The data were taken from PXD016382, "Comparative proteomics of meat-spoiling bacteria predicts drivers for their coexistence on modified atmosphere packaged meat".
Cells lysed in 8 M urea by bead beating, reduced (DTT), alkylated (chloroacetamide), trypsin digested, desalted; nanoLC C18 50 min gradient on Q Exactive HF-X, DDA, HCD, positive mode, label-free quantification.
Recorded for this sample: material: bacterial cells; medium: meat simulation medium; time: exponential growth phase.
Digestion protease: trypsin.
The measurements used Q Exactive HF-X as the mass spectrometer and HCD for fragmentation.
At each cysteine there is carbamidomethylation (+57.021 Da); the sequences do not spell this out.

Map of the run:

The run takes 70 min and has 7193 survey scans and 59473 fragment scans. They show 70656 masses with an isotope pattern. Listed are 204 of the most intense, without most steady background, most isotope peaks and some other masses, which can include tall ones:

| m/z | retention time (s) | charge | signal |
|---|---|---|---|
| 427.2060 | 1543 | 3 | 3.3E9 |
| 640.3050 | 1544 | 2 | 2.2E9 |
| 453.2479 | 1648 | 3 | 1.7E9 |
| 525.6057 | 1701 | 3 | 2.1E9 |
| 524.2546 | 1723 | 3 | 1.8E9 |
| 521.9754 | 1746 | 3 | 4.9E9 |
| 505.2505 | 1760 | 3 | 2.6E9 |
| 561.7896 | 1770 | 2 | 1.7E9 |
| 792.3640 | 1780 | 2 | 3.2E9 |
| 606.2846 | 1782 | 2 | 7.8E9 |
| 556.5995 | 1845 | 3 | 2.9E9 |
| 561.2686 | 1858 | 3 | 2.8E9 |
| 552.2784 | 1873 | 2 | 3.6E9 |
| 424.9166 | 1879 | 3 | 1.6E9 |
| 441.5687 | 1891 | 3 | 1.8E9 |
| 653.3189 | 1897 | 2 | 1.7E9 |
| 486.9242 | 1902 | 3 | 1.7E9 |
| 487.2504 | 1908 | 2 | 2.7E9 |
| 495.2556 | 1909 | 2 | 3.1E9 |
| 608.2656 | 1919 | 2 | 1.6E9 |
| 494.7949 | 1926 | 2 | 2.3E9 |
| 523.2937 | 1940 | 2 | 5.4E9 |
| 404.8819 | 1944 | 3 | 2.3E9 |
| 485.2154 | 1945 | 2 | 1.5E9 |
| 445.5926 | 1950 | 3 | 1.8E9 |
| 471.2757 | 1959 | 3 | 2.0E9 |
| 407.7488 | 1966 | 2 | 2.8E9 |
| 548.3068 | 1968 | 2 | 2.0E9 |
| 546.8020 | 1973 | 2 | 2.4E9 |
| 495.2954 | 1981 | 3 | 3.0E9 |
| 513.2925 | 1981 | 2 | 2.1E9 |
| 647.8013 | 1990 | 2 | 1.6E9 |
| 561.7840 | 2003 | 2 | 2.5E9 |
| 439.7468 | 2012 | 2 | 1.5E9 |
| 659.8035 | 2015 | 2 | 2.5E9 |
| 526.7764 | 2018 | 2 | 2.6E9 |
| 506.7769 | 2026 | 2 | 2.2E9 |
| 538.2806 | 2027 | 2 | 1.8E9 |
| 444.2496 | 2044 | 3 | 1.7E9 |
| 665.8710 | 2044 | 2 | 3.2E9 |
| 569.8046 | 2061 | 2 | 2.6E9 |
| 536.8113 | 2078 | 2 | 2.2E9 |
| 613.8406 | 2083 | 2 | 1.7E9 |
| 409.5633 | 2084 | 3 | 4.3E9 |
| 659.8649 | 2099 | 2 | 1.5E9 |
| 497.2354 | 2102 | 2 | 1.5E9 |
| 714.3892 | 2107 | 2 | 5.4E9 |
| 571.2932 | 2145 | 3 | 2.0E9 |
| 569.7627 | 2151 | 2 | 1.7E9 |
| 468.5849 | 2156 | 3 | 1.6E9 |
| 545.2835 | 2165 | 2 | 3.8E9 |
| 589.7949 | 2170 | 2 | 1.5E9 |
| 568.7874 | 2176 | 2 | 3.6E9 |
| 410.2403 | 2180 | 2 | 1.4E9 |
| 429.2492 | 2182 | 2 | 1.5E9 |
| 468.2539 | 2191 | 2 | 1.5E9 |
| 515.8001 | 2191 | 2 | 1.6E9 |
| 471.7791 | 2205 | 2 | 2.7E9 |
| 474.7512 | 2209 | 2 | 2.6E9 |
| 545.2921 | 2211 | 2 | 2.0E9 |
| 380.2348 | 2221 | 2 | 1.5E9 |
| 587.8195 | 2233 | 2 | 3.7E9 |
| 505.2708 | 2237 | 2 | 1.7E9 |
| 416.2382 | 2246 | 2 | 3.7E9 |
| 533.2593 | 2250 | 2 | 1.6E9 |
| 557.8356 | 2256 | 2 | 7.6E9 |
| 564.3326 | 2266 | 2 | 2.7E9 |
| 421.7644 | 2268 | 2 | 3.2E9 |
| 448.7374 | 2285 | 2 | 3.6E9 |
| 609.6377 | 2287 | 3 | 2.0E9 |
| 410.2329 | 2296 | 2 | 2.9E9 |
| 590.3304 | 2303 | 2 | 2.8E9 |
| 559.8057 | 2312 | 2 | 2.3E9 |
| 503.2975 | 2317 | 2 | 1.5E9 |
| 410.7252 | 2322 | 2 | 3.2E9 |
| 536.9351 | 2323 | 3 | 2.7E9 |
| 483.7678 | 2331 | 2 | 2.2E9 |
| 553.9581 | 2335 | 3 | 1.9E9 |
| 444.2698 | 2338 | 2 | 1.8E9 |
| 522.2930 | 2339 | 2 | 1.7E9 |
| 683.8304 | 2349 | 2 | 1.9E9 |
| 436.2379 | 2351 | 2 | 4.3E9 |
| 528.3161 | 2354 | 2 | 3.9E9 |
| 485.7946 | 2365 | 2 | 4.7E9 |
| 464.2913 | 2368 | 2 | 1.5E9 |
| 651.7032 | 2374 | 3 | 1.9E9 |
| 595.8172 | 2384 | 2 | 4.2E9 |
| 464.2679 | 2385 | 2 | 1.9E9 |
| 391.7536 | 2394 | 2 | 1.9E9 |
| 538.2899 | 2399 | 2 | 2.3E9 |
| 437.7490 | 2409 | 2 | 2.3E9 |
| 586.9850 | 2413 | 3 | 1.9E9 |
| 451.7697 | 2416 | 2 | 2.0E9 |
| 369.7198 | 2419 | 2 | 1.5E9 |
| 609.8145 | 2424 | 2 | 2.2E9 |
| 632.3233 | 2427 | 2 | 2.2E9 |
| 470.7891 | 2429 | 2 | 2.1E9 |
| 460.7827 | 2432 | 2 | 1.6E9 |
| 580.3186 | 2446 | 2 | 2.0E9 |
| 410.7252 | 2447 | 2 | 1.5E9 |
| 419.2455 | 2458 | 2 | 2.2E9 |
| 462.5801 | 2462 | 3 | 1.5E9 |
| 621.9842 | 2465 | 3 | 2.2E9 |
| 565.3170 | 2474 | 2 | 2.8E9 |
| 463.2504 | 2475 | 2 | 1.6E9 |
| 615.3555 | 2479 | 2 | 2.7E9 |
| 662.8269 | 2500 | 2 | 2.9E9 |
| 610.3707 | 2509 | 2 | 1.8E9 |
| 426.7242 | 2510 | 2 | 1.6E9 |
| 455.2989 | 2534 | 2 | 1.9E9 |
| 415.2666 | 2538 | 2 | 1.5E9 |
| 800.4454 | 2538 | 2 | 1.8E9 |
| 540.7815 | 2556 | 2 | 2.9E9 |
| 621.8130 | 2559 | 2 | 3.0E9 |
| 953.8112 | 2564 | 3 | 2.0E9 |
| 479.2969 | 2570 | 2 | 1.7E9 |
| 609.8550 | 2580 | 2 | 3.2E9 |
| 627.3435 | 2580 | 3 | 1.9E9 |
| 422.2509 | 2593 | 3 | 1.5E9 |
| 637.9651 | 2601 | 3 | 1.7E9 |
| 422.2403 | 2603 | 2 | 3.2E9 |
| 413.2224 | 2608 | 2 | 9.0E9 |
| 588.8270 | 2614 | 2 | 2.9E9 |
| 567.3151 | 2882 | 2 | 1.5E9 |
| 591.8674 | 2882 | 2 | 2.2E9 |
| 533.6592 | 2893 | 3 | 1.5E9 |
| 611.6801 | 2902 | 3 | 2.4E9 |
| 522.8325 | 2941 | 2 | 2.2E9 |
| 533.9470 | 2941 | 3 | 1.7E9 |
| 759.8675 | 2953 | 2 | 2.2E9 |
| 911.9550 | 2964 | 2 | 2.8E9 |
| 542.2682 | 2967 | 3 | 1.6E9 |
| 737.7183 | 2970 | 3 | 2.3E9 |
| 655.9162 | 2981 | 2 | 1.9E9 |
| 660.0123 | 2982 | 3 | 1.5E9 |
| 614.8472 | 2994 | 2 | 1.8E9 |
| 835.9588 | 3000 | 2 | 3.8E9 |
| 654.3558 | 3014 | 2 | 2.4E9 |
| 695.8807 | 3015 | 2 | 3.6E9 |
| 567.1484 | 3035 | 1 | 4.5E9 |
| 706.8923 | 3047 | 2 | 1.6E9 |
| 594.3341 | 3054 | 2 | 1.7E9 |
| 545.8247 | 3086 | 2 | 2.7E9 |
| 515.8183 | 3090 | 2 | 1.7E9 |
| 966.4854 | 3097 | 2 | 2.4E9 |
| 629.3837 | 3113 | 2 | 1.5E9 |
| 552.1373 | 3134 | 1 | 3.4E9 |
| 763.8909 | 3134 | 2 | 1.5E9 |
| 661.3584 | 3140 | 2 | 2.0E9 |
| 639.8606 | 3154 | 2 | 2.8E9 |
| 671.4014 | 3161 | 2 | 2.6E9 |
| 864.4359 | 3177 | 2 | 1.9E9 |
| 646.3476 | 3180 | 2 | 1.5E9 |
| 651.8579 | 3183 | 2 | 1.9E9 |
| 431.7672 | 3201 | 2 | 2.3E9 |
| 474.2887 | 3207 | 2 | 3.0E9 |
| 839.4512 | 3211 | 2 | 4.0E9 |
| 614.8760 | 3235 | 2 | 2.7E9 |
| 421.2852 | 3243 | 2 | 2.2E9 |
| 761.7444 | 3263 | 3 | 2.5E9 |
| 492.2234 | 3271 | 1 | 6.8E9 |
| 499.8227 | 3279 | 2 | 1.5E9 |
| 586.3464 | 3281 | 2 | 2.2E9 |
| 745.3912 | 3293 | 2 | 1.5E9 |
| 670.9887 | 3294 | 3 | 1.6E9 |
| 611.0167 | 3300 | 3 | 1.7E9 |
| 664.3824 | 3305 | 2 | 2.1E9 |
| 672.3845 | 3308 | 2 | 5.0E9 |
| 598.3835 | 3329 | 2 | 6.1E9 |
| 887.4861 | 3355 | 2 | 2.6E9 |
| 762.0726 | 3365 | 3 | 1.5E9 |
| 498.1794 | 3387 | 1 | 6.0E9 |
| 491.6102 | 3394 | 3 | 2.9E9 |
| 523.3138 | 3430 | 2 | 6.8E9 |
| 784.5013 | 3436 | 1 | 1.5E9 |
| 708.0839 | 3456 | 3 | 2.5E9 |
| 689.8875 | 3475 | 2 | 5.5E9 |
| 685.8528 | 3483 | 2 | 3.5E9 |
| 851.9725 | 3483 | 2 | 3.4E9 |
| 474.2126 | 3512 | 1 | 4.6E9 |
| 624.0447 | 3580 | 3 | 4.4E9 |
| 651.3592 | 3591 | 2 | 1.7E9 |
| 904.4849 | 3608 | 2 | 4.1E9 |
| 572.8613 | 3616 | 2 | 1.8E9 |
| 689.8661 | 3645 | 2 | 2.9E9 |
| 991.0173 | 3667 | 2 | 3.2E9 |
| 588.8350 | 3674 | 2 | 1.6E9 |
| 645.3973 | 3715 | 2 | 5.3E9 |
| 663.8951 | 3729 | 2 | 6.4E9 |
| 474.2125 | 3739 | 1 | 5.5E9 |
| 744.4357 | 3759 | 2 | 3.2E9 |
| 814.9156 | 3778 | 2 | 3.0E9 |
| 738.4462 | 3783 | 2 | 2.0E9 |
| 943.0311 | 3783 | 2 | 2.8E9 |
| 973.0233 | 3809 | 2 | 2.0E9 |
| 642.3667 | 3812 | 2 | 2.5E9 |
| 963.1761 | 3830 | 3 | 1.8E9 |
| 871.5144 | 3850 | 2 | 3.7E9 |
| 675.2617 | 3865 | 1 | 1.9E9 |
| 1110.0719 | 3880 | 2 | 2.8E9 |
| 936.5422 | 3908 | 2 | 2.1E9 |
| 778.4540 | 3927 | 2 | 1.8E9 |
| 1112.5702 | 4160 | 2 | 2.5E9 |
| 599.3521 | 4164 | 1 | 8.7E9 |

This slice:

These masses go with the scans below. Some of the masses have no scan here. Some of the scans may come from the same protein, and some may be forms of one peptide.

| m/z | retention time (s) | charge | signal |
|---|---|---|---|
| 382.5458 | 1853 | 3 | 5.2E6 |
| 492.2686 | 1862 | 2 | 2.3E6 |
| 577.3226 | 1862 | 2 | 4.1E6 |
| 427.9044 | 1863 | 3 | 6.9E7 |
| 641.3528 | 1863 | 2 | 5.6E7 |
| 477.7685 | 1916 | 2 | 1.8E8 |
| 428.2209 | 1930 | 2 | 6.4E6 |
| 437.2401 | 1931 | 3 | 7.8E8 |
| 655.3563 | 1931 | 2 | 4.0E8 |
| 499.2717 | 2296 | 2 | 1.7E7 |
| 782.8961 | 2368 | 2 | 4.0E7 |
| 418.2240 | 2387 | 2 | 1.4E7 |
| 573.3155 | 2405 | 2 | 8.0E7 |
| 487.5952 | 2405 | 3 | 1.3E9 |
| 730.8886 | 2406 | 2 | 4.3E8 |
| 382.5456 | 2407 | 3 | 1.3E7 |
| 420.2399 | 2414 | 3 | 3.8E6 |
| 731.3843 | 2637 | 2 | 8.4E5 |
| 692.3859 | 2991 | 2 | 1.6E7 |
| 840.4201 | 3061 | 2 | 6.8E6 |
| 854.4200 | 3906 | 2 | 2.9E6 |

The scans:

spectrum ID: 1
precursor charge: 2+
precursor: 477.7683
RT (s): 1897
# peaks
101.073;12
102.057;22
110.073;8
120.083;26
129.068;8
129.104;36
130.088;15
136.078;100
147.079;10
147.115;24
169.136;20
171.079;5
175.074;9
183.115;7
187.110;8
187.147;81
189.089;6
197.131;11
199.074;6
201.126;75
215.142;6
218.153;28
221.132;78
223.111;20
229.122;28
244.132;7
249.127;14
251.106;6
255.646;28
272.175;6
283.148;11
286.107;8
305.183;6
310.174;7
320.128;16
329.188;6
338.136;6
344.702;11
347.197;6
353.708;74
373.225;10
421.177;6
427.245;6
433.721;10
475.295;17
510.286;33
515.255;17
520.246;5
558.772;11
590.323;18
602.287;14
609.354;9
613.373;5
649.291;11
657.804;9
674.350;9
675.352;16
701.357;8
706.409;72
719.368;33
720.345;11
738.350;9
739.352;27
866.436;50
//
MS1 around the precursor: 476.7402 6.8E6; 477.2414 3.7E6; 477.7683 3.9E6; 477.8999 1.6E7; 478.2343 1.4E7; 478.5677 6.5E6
Peptide call: TFPVHTPR (0.99)
Fragment ions: H immonium at 110.073, F immonium at 120.083, a2 at 221.132, b2 at 249.127, y4++ at 255.646, y2 at 272.175, y5++ at 305.183, y6-H2O++ at 344.702, y6++ at 353.708, y3 at 373.225, y7++ at 427.245, y4 at 510.286, y5 at 609.354, y6 at 706.409

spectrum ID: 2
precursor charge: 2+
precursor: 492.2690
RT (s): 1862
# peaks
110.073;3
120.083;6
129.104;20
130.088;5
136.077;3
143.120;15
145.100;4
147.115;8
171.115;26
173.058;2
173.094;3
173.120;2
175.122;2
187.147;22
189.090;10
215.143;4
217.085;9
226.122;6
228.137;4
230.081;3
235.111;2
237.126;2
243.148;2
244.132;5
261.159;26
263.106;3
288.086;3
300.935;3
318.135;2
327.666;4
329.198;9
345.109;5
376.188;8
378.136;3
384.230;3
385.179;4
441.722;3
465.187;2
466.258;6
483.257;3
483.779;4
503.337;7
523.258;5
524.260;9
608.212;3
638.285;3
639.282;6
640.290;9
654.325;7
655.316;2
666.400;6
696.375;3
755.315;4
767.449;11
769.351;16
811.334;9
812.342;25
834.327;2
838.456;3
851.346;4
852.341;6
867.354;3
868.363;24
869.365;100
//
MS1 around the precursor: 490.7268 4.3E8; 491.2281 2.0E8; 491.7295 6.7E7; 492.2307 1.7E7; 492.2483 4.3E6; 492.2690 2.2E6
Peptide call: SETYTVRK (0.55)
Fragment ions: y1-H2O at 129.104, y1-NH3 at 130.088, Y immonium at 136.077, y1 at 147.115, a2 at 189.090, b2 at 217.085, b3 at 318.135, y6++ at 384.230, precursor-H2O++ at 483.257, y4 at 503.337, y5 at 666.400, y6 at 767.449

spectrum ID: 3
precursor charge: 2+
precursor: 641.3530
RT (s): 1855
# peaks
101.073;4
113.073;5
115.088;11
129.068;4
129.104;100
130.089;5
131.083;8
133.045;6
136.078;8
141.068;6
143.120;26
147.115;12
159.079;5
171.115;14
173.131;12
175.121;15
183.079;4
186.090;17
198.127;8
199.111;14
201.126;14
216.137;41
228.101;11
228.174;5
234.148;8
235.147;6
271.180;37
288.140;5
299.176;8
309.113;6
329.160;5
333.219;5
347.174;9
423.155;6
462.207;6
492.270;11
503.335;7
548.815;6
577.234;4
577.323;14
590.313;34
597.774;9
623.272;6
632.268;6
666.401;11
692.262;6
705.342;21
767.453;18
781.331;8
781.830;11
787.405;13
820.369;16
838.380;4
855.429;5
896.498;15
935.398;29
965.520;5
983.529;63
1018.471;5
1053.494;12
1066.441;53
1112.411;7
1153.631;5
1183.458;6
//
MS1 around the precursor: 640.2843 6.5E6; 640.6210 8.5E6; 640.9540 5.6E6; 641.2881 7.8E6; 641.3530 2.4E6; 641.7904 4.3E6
Peptide call: GAGISETYTVRK (0.99)
Fragment ions: a2 at 101.073, b2 at 129.068, y1-H2O at 129.104, y1-NH3 at 130.089, Y immonium at 136.078, y1 at 147.115, b3 at 186.090, a4 at 271.180, b4 at 299.176, y8++ at 492.270, y4 at 503.335, y9++ at 548.815, y10++ at 577.323, y5 at 666.401, y6 at 767.453, y7 at 896.498, y8-H2O at 965.520, y8 at 983.529, y10 at 1153.631

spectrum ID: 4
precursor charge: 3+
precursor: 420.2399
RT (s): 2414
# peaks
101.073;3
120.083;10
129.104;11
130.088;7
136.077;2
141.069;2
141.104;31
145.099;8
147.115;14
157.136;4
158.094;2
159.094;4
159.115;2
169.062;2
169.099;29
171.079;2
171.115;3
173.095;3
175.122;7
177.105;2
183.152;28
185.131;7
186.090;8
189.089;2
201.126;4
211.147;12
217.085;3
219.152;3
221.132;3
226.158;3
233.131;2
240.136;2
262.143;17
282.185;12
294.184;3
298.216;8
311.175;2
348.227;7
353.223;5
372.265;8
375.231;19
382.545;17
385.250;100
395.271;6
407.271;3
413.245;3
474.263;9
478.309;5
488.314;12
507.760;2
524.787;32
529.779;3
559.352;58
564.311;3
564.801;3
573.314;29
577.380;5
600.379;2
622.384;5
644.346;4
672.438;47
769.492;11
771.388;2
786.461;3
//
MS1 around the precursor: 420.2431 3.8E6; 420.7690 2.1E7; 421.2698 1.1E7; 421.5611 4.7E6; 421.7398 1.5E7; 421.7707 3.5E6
Peptide call: IPTFRPGDTVR (0.99)
Fragment ions: F immonium at 120.083, y1-NH3 at 158.094, y1 at 175.122, a2 at 183.152, b2 at 211.147, b3-H2O at 294.184, y10+++ at 382.545, y8++ at 474.263, y9++ at 524.787, y10-H2O++ at 564.311, y10-NH3++ at 564.801, y10++ at 573.314, y6 at 644.346

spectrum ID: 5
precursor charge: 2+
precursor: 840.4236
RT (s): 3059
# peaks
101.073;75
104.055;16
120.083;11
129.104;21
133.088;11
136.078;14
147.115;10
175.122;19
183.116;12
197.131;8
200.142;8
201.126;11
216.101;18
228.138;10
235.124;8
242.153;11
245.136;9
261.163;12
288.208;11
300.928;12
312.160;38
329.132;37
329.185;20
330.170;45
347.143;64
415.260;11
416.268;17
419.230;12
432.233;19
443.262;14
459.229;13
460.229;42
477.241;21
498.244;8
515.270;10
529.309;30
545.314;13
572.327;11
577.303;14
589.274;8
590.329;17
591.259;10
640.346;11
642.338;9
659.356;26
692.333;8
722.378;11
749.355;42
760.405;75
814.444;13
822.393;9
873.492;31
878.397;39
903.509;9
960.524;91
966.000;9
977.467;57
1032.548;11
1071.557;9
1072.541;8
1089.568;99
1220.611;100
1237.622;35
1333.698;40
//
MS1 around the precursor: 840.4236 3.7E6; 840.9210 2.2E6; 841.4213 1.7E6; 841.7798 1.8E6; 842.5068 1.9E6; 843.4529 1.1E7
Peptide call: MSQLMESITNEQLR (0.99)
Fragment ions: Q immonium at 101.073, M immonium at 104.055, y1 at 175.122, internal SI-H2O at 183.116, internal SI at 201.126, internal SQ at 216.101, internal QL at 242.153, internal LM at 245.136, y2 at 288.208, internal ESI-H2O at 312.160, b3-H2O at 329.132, internal SQL at 329.185, internal ESI at 330.170, b3 at 347.143, y3 at 416.268, a4 at 432.233, b4 at 460.229, y4 at 545.314, y5 at 659.356, y12-H2O++ at 722.378, y6 at 760.405, y7 at 873.492, y8 at 960.524, y9-H2O at 1071.557, y9-NH3 at 1072.541, y9 at 1089.568, y10 at 1220.611, y11 at 1333.698

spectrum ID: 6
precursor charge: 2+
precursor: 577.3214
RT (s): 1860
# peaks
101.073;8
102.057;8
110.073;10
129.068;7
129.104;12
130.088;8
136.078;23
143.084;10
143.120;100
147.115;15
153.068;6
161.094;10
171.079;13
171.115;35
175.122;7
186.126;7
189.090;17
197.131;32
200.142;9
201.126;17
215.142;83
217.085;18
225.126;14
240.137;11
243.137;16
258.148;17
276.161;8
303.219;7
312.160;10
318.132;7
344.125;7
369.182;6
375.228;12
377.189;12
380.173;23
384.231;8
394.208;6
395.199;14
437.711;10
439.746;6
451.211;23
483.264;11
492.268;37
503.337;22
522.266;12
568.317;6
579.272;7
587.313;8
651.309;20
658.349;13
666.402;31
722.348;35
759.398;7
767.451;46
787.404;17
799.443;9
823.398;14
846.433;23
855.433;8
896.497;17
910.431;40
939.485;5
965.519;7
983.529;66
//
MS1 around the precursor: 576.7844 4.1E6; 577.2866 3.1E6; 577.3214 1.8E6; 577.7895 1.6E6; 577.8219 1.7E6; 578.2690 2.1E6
Against scan 3, the neutral mass is about 128.06 Da lighter. The two peak together, so the shorter may have broken off the longer in the ion source. Recurring here: that scan's y1, y4, y5, y6, y7, y8 and y8++. Shifted by that mass: scan 3's b4 to 171.115 (b2 here).
Peptide call: GISETYTVRK (0.99)
Fragment ions: E immonium at 102.057, y1-H2O at 129.104, y1-NH3 at 130.088, Y immonium at 136.078, a2 at 143.120, y1 at 147.115, b2 at 171.115, internal SE-CO at 189.090, internal IS at 201.126, internal SE at 217.085, b3-H2O at 240.137, b3 at 258.148, y2 at 303.219, internal SET at 318.132, b4-H2O at 369.182, y6-H2O++ at 375.228, y6++ at 384.231, y7-H2O++ at 439.746, y8-H2O++ at 483.264, y8++ at 492.268, y4 at 503.337, precursor-H2O++ at 568.317, b6 at 651.309, y5 at 666.402, y6 at 767.451, y7 at 896.497, y8-H2O at 965.519, y8 at 983.529

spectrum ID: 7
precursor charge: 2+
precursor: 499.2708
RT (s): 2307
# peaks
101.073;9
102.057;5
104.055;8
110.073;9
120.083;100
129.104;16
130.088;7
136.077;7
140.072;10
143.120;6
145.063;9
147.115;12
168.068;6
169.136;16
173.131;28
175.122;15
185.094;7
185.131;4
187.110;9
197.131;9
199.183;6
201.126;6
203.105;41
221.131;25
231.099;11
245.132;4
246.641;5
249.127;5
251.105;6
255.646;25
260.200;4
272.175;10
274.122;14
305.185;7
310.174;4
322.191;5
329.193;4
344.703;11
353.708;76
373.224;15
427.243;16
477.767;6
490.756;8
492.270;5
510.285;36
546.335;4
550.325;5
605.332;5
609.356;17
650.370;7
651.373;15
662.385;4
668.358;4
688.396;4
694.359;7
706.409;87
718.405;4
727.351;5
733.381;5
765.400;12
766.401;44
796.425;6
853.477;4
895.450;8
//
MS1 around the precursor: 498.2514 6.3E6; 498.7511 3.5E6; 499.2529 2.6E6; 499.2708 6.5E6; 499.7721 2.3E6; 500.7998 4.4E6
Against scan 1, this peptide measures about 43.00 Da heavier. Shared peaks include that scan's y3, y4, y4++, y5, y5++, y6, y6++ and y7++.
Peptide call: [Carbamyl]-TFPVHTPR (0.90)
Fragment ions: H immonium at 110.073, F immonium at 120.083, b1 at 145.063, internal PV-CO at 169.136, y1 at 175.122, internal PV at 197.131, internal FP at 245.132, y4-H2O++ at 246.641, y4++ at 255.646, y2 at 272.175, b2-H2O at 274.122, y5++ at 305.185, y6-H2O++ at 344.703, y6++ at 353.708, y3 at 373.224, y7++ at 427.243, precursor-NH3++ at 490.756, y4-H2O at 492.270, y4 at 510.285, y5 at 609.356, y6-H2O at 688.396, y6 at 706.409, y7 at 853.477

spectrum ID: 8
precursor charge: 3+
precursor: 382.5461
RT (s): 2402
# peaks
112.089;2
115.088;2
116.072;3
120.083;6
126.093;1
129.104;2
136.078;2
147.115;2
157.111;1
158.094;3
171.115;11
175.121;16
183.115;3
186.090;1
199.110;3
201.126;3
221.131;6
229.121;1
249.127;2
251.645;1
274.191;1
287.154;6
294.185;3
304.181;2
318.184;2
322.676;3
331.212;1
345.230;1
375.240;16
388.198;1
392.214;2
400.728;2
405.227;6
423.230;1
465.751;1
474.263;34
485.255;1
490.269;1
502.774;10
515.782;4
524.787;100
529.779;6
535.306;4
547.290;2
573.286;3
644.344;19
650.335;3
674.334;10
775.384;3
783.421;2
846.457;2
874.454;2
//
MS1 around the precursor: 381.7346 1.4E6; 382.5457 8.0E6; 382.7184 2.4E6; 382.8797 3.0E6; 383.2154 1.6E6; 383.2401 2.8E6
Compared with scan 4, the neutral mass is about 113.08 Da lighter. The peaks in common include that scan's y1, y6, y8++ and y9++.
Peptide call: PTFRPGDTVR (0.99)
Fragment ions: R-NH3 immonium at 112.089, F immonium at 120.083, y1-H2O at 157.111, y1-NH3 at 158.094, a2 at 171.115, y1 at 175.121, internal TV-H2O at 183.115, b2 at 199.110, internal TV at 201.126, internal TF-CO at 221.131, internal TF at 249.127, b4++ at 251.645, y2 at 274.191, internal FR at 304.181, a3 at 318.184, y6++ at 322.676, y3 at 375.240, y7-NH3++ at 392.214, y7++ at 400.728, internal TFR at 405.227, y8-NH3++ at 465.751, y8++ at 474.263, b4-NH3 at 485.255, y4 at 490.269, y9-H2O++ at 515.782, y9++ at 524.787, y5 at 547.290, y6 at 644.344, y7-NH3 at 783.421

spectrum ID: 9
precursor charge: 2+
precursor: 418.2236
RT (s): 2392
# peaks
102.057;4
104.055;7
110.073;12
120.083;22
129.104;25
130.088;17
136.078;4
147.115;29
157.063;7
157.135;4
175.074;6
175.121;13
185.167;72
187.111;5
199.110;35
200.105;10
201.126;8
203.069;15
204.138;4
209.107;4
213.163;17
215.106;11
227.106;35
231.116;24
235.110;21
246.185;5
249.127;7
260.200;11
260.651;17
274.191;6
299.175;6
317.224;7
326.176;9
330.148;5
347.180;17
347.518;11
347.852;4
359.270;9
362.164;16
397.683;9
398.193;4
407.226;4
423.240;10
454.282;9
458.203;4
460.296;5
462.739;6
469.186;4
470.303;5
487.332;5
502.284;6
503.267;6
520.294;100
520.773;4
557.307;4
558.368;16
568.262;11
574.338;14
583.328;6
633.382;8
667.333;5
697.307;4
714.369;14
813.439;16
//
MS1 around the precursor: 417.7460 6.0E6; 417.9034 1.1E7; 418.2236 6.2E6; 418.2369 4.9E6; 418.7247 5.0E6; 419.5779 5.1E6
Peptide call: SDIPTFR (0.95)
Fragment ions: F immonium at 120.083, a2 at 175.074, y1 at 175.121, b2 at 203.069, y4++ at 260.651, internal DIP at 326.176, y3 at 423.240, y4-H2O at 502.284, y4-NH3 at 503.267, y4 at 520.294, y5 at 633.382

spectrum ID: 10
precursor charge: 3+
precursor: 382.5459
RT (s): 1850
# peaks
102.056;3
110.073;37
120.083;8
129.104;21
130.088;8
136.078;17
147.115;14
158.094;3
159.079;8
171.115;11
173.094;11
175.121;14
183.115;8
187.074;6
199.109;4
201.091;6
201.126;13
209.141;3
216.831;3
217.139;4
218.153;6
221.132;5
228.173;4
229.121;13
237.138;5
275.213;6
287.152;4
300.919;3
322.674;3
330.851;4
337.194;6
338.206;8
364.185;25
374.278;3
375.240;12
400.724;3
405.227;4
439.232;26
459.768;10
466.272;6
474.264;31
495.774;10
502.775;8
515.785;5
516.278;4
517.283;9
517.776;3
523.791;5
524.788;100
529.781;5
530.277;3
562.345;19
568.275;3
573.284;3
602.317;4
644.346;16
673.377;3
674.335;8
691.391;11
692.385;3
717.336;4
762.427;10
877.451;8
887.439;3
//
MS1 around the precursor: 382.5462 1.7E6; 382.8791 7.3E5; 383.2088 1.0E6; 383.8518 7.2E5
Same precursor as scan 8, but 9 min earlier. Shared peaks include that scan's b2, y1, y3, y6, y6++, y7++, y8++ and y9++.
Peptide call: PTFRPGDTVR (0.99)
Fragment ions: F immonium at 120.083, y1-NH3 at 158.094, a2 at 171.115, y1 at 175.121, b2 at 199.109, y6++ at 322.674, y3 at 375.240, y7++ at 400.724, internal TFR at 405.227, y8++ at 474.264, y9-H2O++ at 515.785, y9-NH3++ at 516.278, y9++ at 524.788, y6 at 644.346

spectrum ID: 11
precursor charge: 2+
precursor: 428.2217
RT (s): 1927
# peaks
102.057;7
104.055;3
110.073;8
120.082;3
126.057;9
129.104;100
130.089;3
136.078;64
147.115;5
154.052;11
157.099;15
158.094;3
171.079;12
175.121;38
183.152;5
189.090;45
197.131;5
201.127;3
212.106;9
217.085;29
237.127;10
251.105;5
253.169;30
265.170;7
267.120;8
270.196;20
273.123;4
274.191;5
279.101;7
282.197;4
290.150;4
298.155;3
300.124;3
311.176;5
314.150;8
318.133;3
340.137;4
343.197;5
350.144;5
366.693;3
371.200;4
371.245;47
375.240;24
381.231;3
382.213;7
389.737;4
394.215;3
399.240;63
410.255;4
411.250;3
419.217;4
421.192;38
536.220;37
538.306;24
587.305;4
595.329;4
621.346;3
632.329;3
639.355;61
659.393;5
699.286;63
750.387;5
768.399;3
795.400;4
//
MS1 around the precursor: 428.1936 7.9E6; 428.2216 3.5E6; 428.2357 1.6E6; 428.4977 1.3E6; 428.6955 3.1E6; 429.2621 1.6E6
Peptide call: SETYTVR (0.99)
Fragment ions: E immonium at 102.057, Y immonium at 136.078, y1-NH3 at 158.094, y1 at 175.121, a2 at 189.090, b2 at 217.085, y2 at 274.191, b3-H2O at 300.124, y5-H2O++ at 311.176, b3 at 318.133, y3 at 375.240, precursor-H2O++ at 419.217, y4 at 538.306, y5-H2O at 621.346, y5 at 639.355, y6-H2O at 750.387, y6 at 768.399

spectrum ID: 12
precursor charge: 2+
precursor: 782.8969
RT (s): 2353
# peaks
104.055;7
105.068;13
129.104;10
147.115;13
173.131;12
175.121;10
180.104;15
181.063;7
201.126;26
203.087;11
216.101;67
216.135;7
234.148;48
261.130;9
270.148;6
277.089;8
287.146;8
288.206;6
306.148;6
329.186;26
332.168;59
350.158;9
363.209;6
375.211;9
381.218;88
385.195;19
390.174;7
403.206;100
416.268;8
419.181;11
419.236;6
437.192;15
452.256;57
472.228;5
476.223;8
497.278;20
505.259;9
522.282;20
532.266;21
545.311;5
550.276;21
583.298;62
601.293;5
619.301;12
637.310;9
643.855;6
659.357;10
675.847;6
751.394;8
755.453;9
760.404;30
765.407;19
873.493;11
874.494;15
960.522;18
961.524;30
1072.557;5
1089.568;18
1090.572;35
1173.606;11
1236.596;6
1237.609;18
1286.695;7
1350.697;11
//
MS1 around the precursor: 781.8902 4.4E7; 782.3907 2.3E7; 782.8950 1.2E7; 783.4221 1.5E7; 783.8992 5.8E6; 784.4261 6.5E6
Compared with scan 5, the neutral mass is about 115.05 Da lighter. The peaks in common include that scan's y2, y3, y4, y5, y6, y7, y8 and y9.
Peptide call: SQLM[Oxidation]ESITNEQLR (0.99)
Fragment ions: M immonium at 104.055, y1 at 175.121, b2 at 216.101, y2 at 288.206, b3 at 329.186, y3 at 416.268, b4 at 476.223, y4 at 545.311, y5 at 659.357, y6 at 760.404, y7 at 873.493, y8 at 960.522, y9 at 1089.568, y10 at 1236.596

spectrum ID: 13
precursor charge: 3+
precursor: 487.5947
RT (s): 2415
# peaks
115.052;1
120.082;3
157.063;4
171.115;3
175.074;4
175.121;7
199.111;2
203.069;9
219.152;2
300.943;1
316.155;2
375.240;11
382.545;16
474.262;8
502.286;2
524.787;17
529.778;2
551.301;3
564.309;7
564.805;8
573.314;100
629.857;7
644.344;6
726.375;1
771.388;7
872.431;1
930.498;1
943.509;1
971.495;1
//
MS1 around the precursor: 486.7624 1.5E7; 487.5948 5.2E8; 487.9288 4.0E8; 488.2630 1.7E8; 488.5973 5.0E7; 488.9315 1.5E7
Relative to scan 4, this peptide measures about 202.06 Da heavier. Recurring here: scan 4's y1, y6, y8++, y9++, y10++ and y10+++.
Peptide call: SDIPTFRPGDTVR (0.99)
Fragment ions: F immonium at 120.082, internal PT-CO at 171.115, a2 at 175.074, y1 at 175.121, internal PT at 199.111, b2 at 203.069, b3 at 316.155, y3 at 375.240, y10+++ at 382.545, y8++ at 474.262, internal PTFR at 502.286, y9++ at 524.787, y10-H2O++ at 564.309, y10-NH3++ at 564.805, y10++ at 573.314, y11++ at 629.857, y6 at 644.344, y8-NH3 at 930.498

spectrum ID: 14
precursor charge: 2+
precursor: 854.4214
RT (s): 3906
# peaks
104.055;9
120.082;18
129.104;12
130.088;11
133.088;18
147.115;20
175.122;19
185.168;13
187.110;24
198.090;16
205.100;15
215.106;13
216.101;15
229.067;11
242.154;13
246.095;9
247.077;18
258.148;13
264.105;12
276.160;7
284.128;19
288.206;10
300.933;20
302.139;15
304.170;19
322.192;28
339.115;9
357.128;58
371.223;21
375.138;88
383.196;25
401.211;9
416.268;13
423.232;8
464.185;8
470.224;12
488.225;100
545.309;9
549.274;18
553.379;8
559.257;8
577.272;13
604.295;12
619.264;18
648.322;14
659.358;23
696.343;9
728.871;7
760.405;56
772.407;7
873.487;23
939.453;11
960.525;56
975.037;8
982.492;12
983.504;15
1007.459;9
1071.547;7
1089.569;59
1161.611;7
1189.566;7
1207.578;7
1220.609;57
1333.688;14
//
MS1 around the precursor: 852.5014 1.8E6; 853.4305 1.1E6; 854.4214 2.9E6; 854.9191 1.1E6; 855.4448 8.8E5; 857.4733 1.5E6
Relative to scan 5, this peptide measures about 28.00 Da heavier. Recurring here: that scan's y4, y5, y6, y7, y8, y9, y10 and y11. Shifted by that mass: that scan's b3 to 375.138, b4 to 488.225.
Peptide call: [Formyl]-MSQLMESITNEQLR (0.90)
Fragment ions: M immonium at 104.055, y1 at 175.122, internal SQ-H2O at 198.090, internal SQ at 216.101, b2-H2O at 229.067, internal QL at 242.154, b2 at 247.077, y2 at 288.206, b3-H2O at 357.128, b3 at 375.138, y3 at 416.268, b4 at 488.225, y4 at 545.309, b5 at 619.264, y5 at 659.358, y6 at 760.405, y7 at 873.487, y8 at 960.525, y9-H2O at 1071.547, y9 at 1089.569, y10 at 1220.609, y11 at 1333.688

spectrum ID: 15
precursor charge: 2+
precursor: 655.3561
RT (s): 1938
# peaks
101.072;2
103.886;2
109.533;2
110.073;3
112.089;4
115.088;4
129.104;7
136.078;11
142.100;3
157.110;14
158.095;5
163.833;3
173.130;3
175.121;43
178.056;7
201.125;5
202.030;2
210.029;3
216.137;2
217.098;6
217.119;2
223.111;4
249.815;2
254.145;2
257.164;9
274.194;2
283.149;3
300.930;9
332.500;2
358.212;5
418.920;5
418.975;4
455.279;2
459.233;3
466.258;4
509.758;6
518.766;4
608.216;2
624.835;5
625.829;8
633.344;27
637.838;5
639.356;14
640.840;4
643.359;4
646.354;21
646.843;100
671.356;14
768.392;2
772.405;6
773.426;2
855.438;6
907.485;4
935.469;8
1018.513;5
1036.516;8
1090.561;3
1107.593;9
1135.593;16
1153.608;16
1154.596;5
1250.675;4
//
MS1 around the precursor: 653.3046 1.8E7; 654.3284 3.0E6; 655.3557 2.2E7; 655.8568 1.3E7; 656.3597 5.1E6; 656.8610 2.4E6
Compared with scan 11, this peptide measures about 454.27 Da heavier. The two peak together, so the shorter may have broken off the longer in the ion source. Shared peaks include that scan's y1, y2, y5 and y6. Moved by the same mass: that scan's b2 to 671.356 (b7 here), b3 to 772.405 (b8 here).
Peptide call: RGAGISETYTVR (0.99)
Fragment ions: R-NH3 immonium at 112.089, Y immonium at 136.078, y1-H2O at 157.110, y1-NH3 at 158.095, internal IS-CO at 173.130, y1 at 175.121, internal IS at 201.125, y2-NH3 at 257.164, y2 at 274.194, y3-NH3 at 358.212, b5 at 455.279, b9-H2O++ at 459.233, b10-H2O++ at 509.758, b10++ at 518.766, y5 at 639.356, a7 at 643.359, precursor-H2O++ at 646.354, precursor-NH3++ at 646.843, b7 at 671.356, y6 at 768.392, b8 at 772.405, y7 at 855.438, b9 at 935.469, b10-H2O at 1018.513, b10 at 1036.516, a11 at 1107.593, b11 at 1135.593, y11 at 1153.608

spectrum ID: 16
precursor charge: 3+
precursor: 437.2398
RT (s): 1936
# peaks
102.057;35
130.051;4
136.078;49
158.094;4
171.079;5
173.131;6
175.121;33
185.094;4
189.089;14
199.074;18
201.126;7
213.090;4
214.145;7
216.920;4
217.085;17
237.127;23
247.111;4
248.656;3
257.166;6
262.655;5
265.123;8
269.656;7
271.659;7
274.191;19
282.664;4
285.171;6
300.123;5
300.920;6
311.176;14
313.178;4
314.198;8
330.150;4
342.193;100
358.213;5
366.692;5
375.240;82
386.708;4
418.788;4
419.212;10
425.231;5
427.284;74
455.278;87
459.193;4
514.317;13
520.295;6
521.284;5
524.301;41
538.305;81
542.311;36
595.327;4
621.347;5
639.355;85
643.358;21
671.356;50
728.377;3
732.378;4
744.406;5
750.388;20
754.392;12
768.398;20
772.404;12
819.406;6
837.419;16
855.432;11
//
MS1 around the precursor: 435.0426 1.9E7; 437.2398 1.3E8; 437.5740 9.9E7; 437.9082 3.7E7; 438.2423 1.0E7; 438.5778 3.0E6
The same neutral mass as scan 15, at another charge and at about the same time. The peaks in common include that scan's b5, b7, b8, y1, y2, y5, y6 and y7.
Peptide call: RGAGISETYTVR (0.99)
Fragment ions: E immonium at 102.057, Y immonium at 136.078, y1-NH3 at 158.094, internal IS-CO at 173.131, y1 at 175.121, internal SE-CO at 189.089, internal SE-H2O at 199.074, internal IS at 201.126, internal SE at 217.085, internal TY-CO at 237.127, internal TY-H2O at 247.111, y2-NH3 at 257.166, b6-H2O++ at 262.655, internal TY at 265.123, y4++ at 269.656, b6++ at 271.659, y2 at 274.191, b3 at 285.171, y5-H2O++ at 311.176, a4 at 314.198, b4 at 342.193, y3-NH3 at 358.213, y3 at 375.240, b8++ at 386.708, y7-H2O++ at 419.212, a5 at 427.284, b5 at 455.278, a6 at 514.317, y4-H2O at 520.295, y4-NH3 at 521.284, b6-H2O at 524.301, y4 at 538.305, b6 at 542.311, y5-H2O at 621.347, y5 at 639.355, a7 at 643.358, b7 at 671.356, a8 at 744.406, y6-H2O at 750.388, b8-H2O at 754.392, y6 at 768.398, b8 at 772.404, y7-H2O at 837.419, y7 at 855.432

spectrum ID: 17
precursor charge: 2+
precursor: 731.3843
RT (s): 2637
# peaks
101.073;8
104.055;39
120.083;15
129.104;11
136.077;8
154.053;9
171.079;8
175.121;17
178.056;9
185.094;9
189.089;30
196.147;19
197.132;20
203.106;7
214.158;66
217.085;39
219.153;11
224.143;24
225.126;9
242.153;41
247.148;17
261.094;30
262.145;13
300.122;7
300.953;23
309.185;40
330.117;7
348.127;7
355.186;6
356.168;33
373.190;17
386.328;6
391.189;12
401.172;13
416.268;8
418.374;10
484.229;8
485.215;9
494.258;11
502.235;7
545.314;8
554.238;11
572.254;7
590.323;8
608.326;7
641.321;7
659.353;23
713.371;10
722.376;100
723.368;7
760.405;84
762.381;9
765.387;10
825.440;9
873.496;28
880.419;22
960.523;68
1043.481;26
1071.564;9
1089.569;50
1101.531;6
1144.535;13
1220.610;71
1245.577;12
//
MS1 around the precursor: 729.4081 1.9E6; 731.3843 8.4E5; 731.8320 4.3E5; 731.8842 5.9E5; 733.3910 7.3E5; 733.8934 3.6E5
Against scan 5, the neutral mass is about 218.08 Da lighter. The peaks in common include scan 5's y3, y4, y5, y6, y7, y8, y9 and y10. Shifted by that mass: that scan's b4 to 242.153 (b2 here).
Peptide call: QLMESITNEQLR (0.99)
Fragment ions: a1 at 101.073, M immonium at 104.055, y1 at 175.121, internal ES-CO at 189.089, a2 at 214.158, internal ES at 217.085, b2-H2O at 224.143, b2-NH3 at 225.126, b2 at 242.153, internal ME at 261.094, internal MES-H2O at 330.117, internal MES at 348.127, b3-H2O at 355.186, b3-NH3 at 356.168, y3 at 416.268, b4-H2O at 484.229, b4-NH3 at 485.215, b4 at 502.235, y4 at 545.314, y5 at 659.353, precursor-H2O++ at 722.376, y6 at 760.405, y7 at 873.496, y8 at 960.523, y9-H2O at 1071.564, y9 at 1089.569, y10 at 1220.610

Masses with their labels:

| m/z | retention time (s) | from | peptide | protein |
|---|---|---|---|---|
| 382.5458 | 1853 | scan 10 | PTFRPGDTVR | rplS |
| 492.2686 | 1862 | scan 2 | SETYTVRK (uncertain) | rplS, if the peptide is right |
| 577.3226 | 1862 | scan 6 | GISETYTVRK | rplS |
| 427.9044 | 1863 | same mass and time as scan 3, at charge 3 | GAGISETYTVRK | rplS |
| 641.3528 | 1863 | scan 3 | GAGISETYTVRK | rplS |
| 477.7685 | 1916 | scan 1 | TFPVHTPR | rplS |
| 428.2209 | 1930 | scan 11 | SETYTVR | rplS |
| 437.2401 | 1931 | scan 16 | RGAGISETYTVR | rplS |
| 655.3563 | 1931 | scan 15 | RGAGISETYTVR | rplS |
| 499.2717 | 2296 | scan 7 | [Carbamyl]-TFPVHTPR | rplS |
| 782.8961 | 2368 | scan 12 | SQLM[Oxidation]ESITNEQLR | rplS |
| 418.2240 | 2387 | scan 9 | SDIPTFR | rplS |
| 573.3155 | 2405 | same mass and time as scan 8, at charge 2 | PTFRPGDTVR | rplS |
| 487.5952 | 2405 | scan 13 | SDIPTFRPGDTVR | rplS |
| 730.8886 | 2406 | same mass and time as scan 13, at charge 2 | SDIPTFRPGDTVR | rplS |
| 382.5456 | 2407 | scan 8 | PTFRPGDTVR | rplS |
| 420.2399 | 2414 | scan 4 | IPTFRPGDTVR | rplS |
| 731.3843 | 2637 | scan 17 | QLMESITNEQLR | rplS |
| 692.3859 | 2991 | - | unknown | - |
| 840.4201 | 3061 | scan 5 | MSQLMESITNEQLR | rplS |
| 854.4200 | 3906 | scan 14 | [Formyl]-MSQLMESITNEQLR | rplS |

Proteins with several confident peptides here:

- Scans 1, 3, 4, 5, 6, 7, 8, 9, 10, 11, 12, 13, 14, 15, 16 and 17: 12 peptides of Large ribosomal subunit protein bL19 (rplS, A0A2R8A0K7). These scans cover residues 1-27, 51-63 and 73-80 of its 115 residues. Scan 2 may belong here too.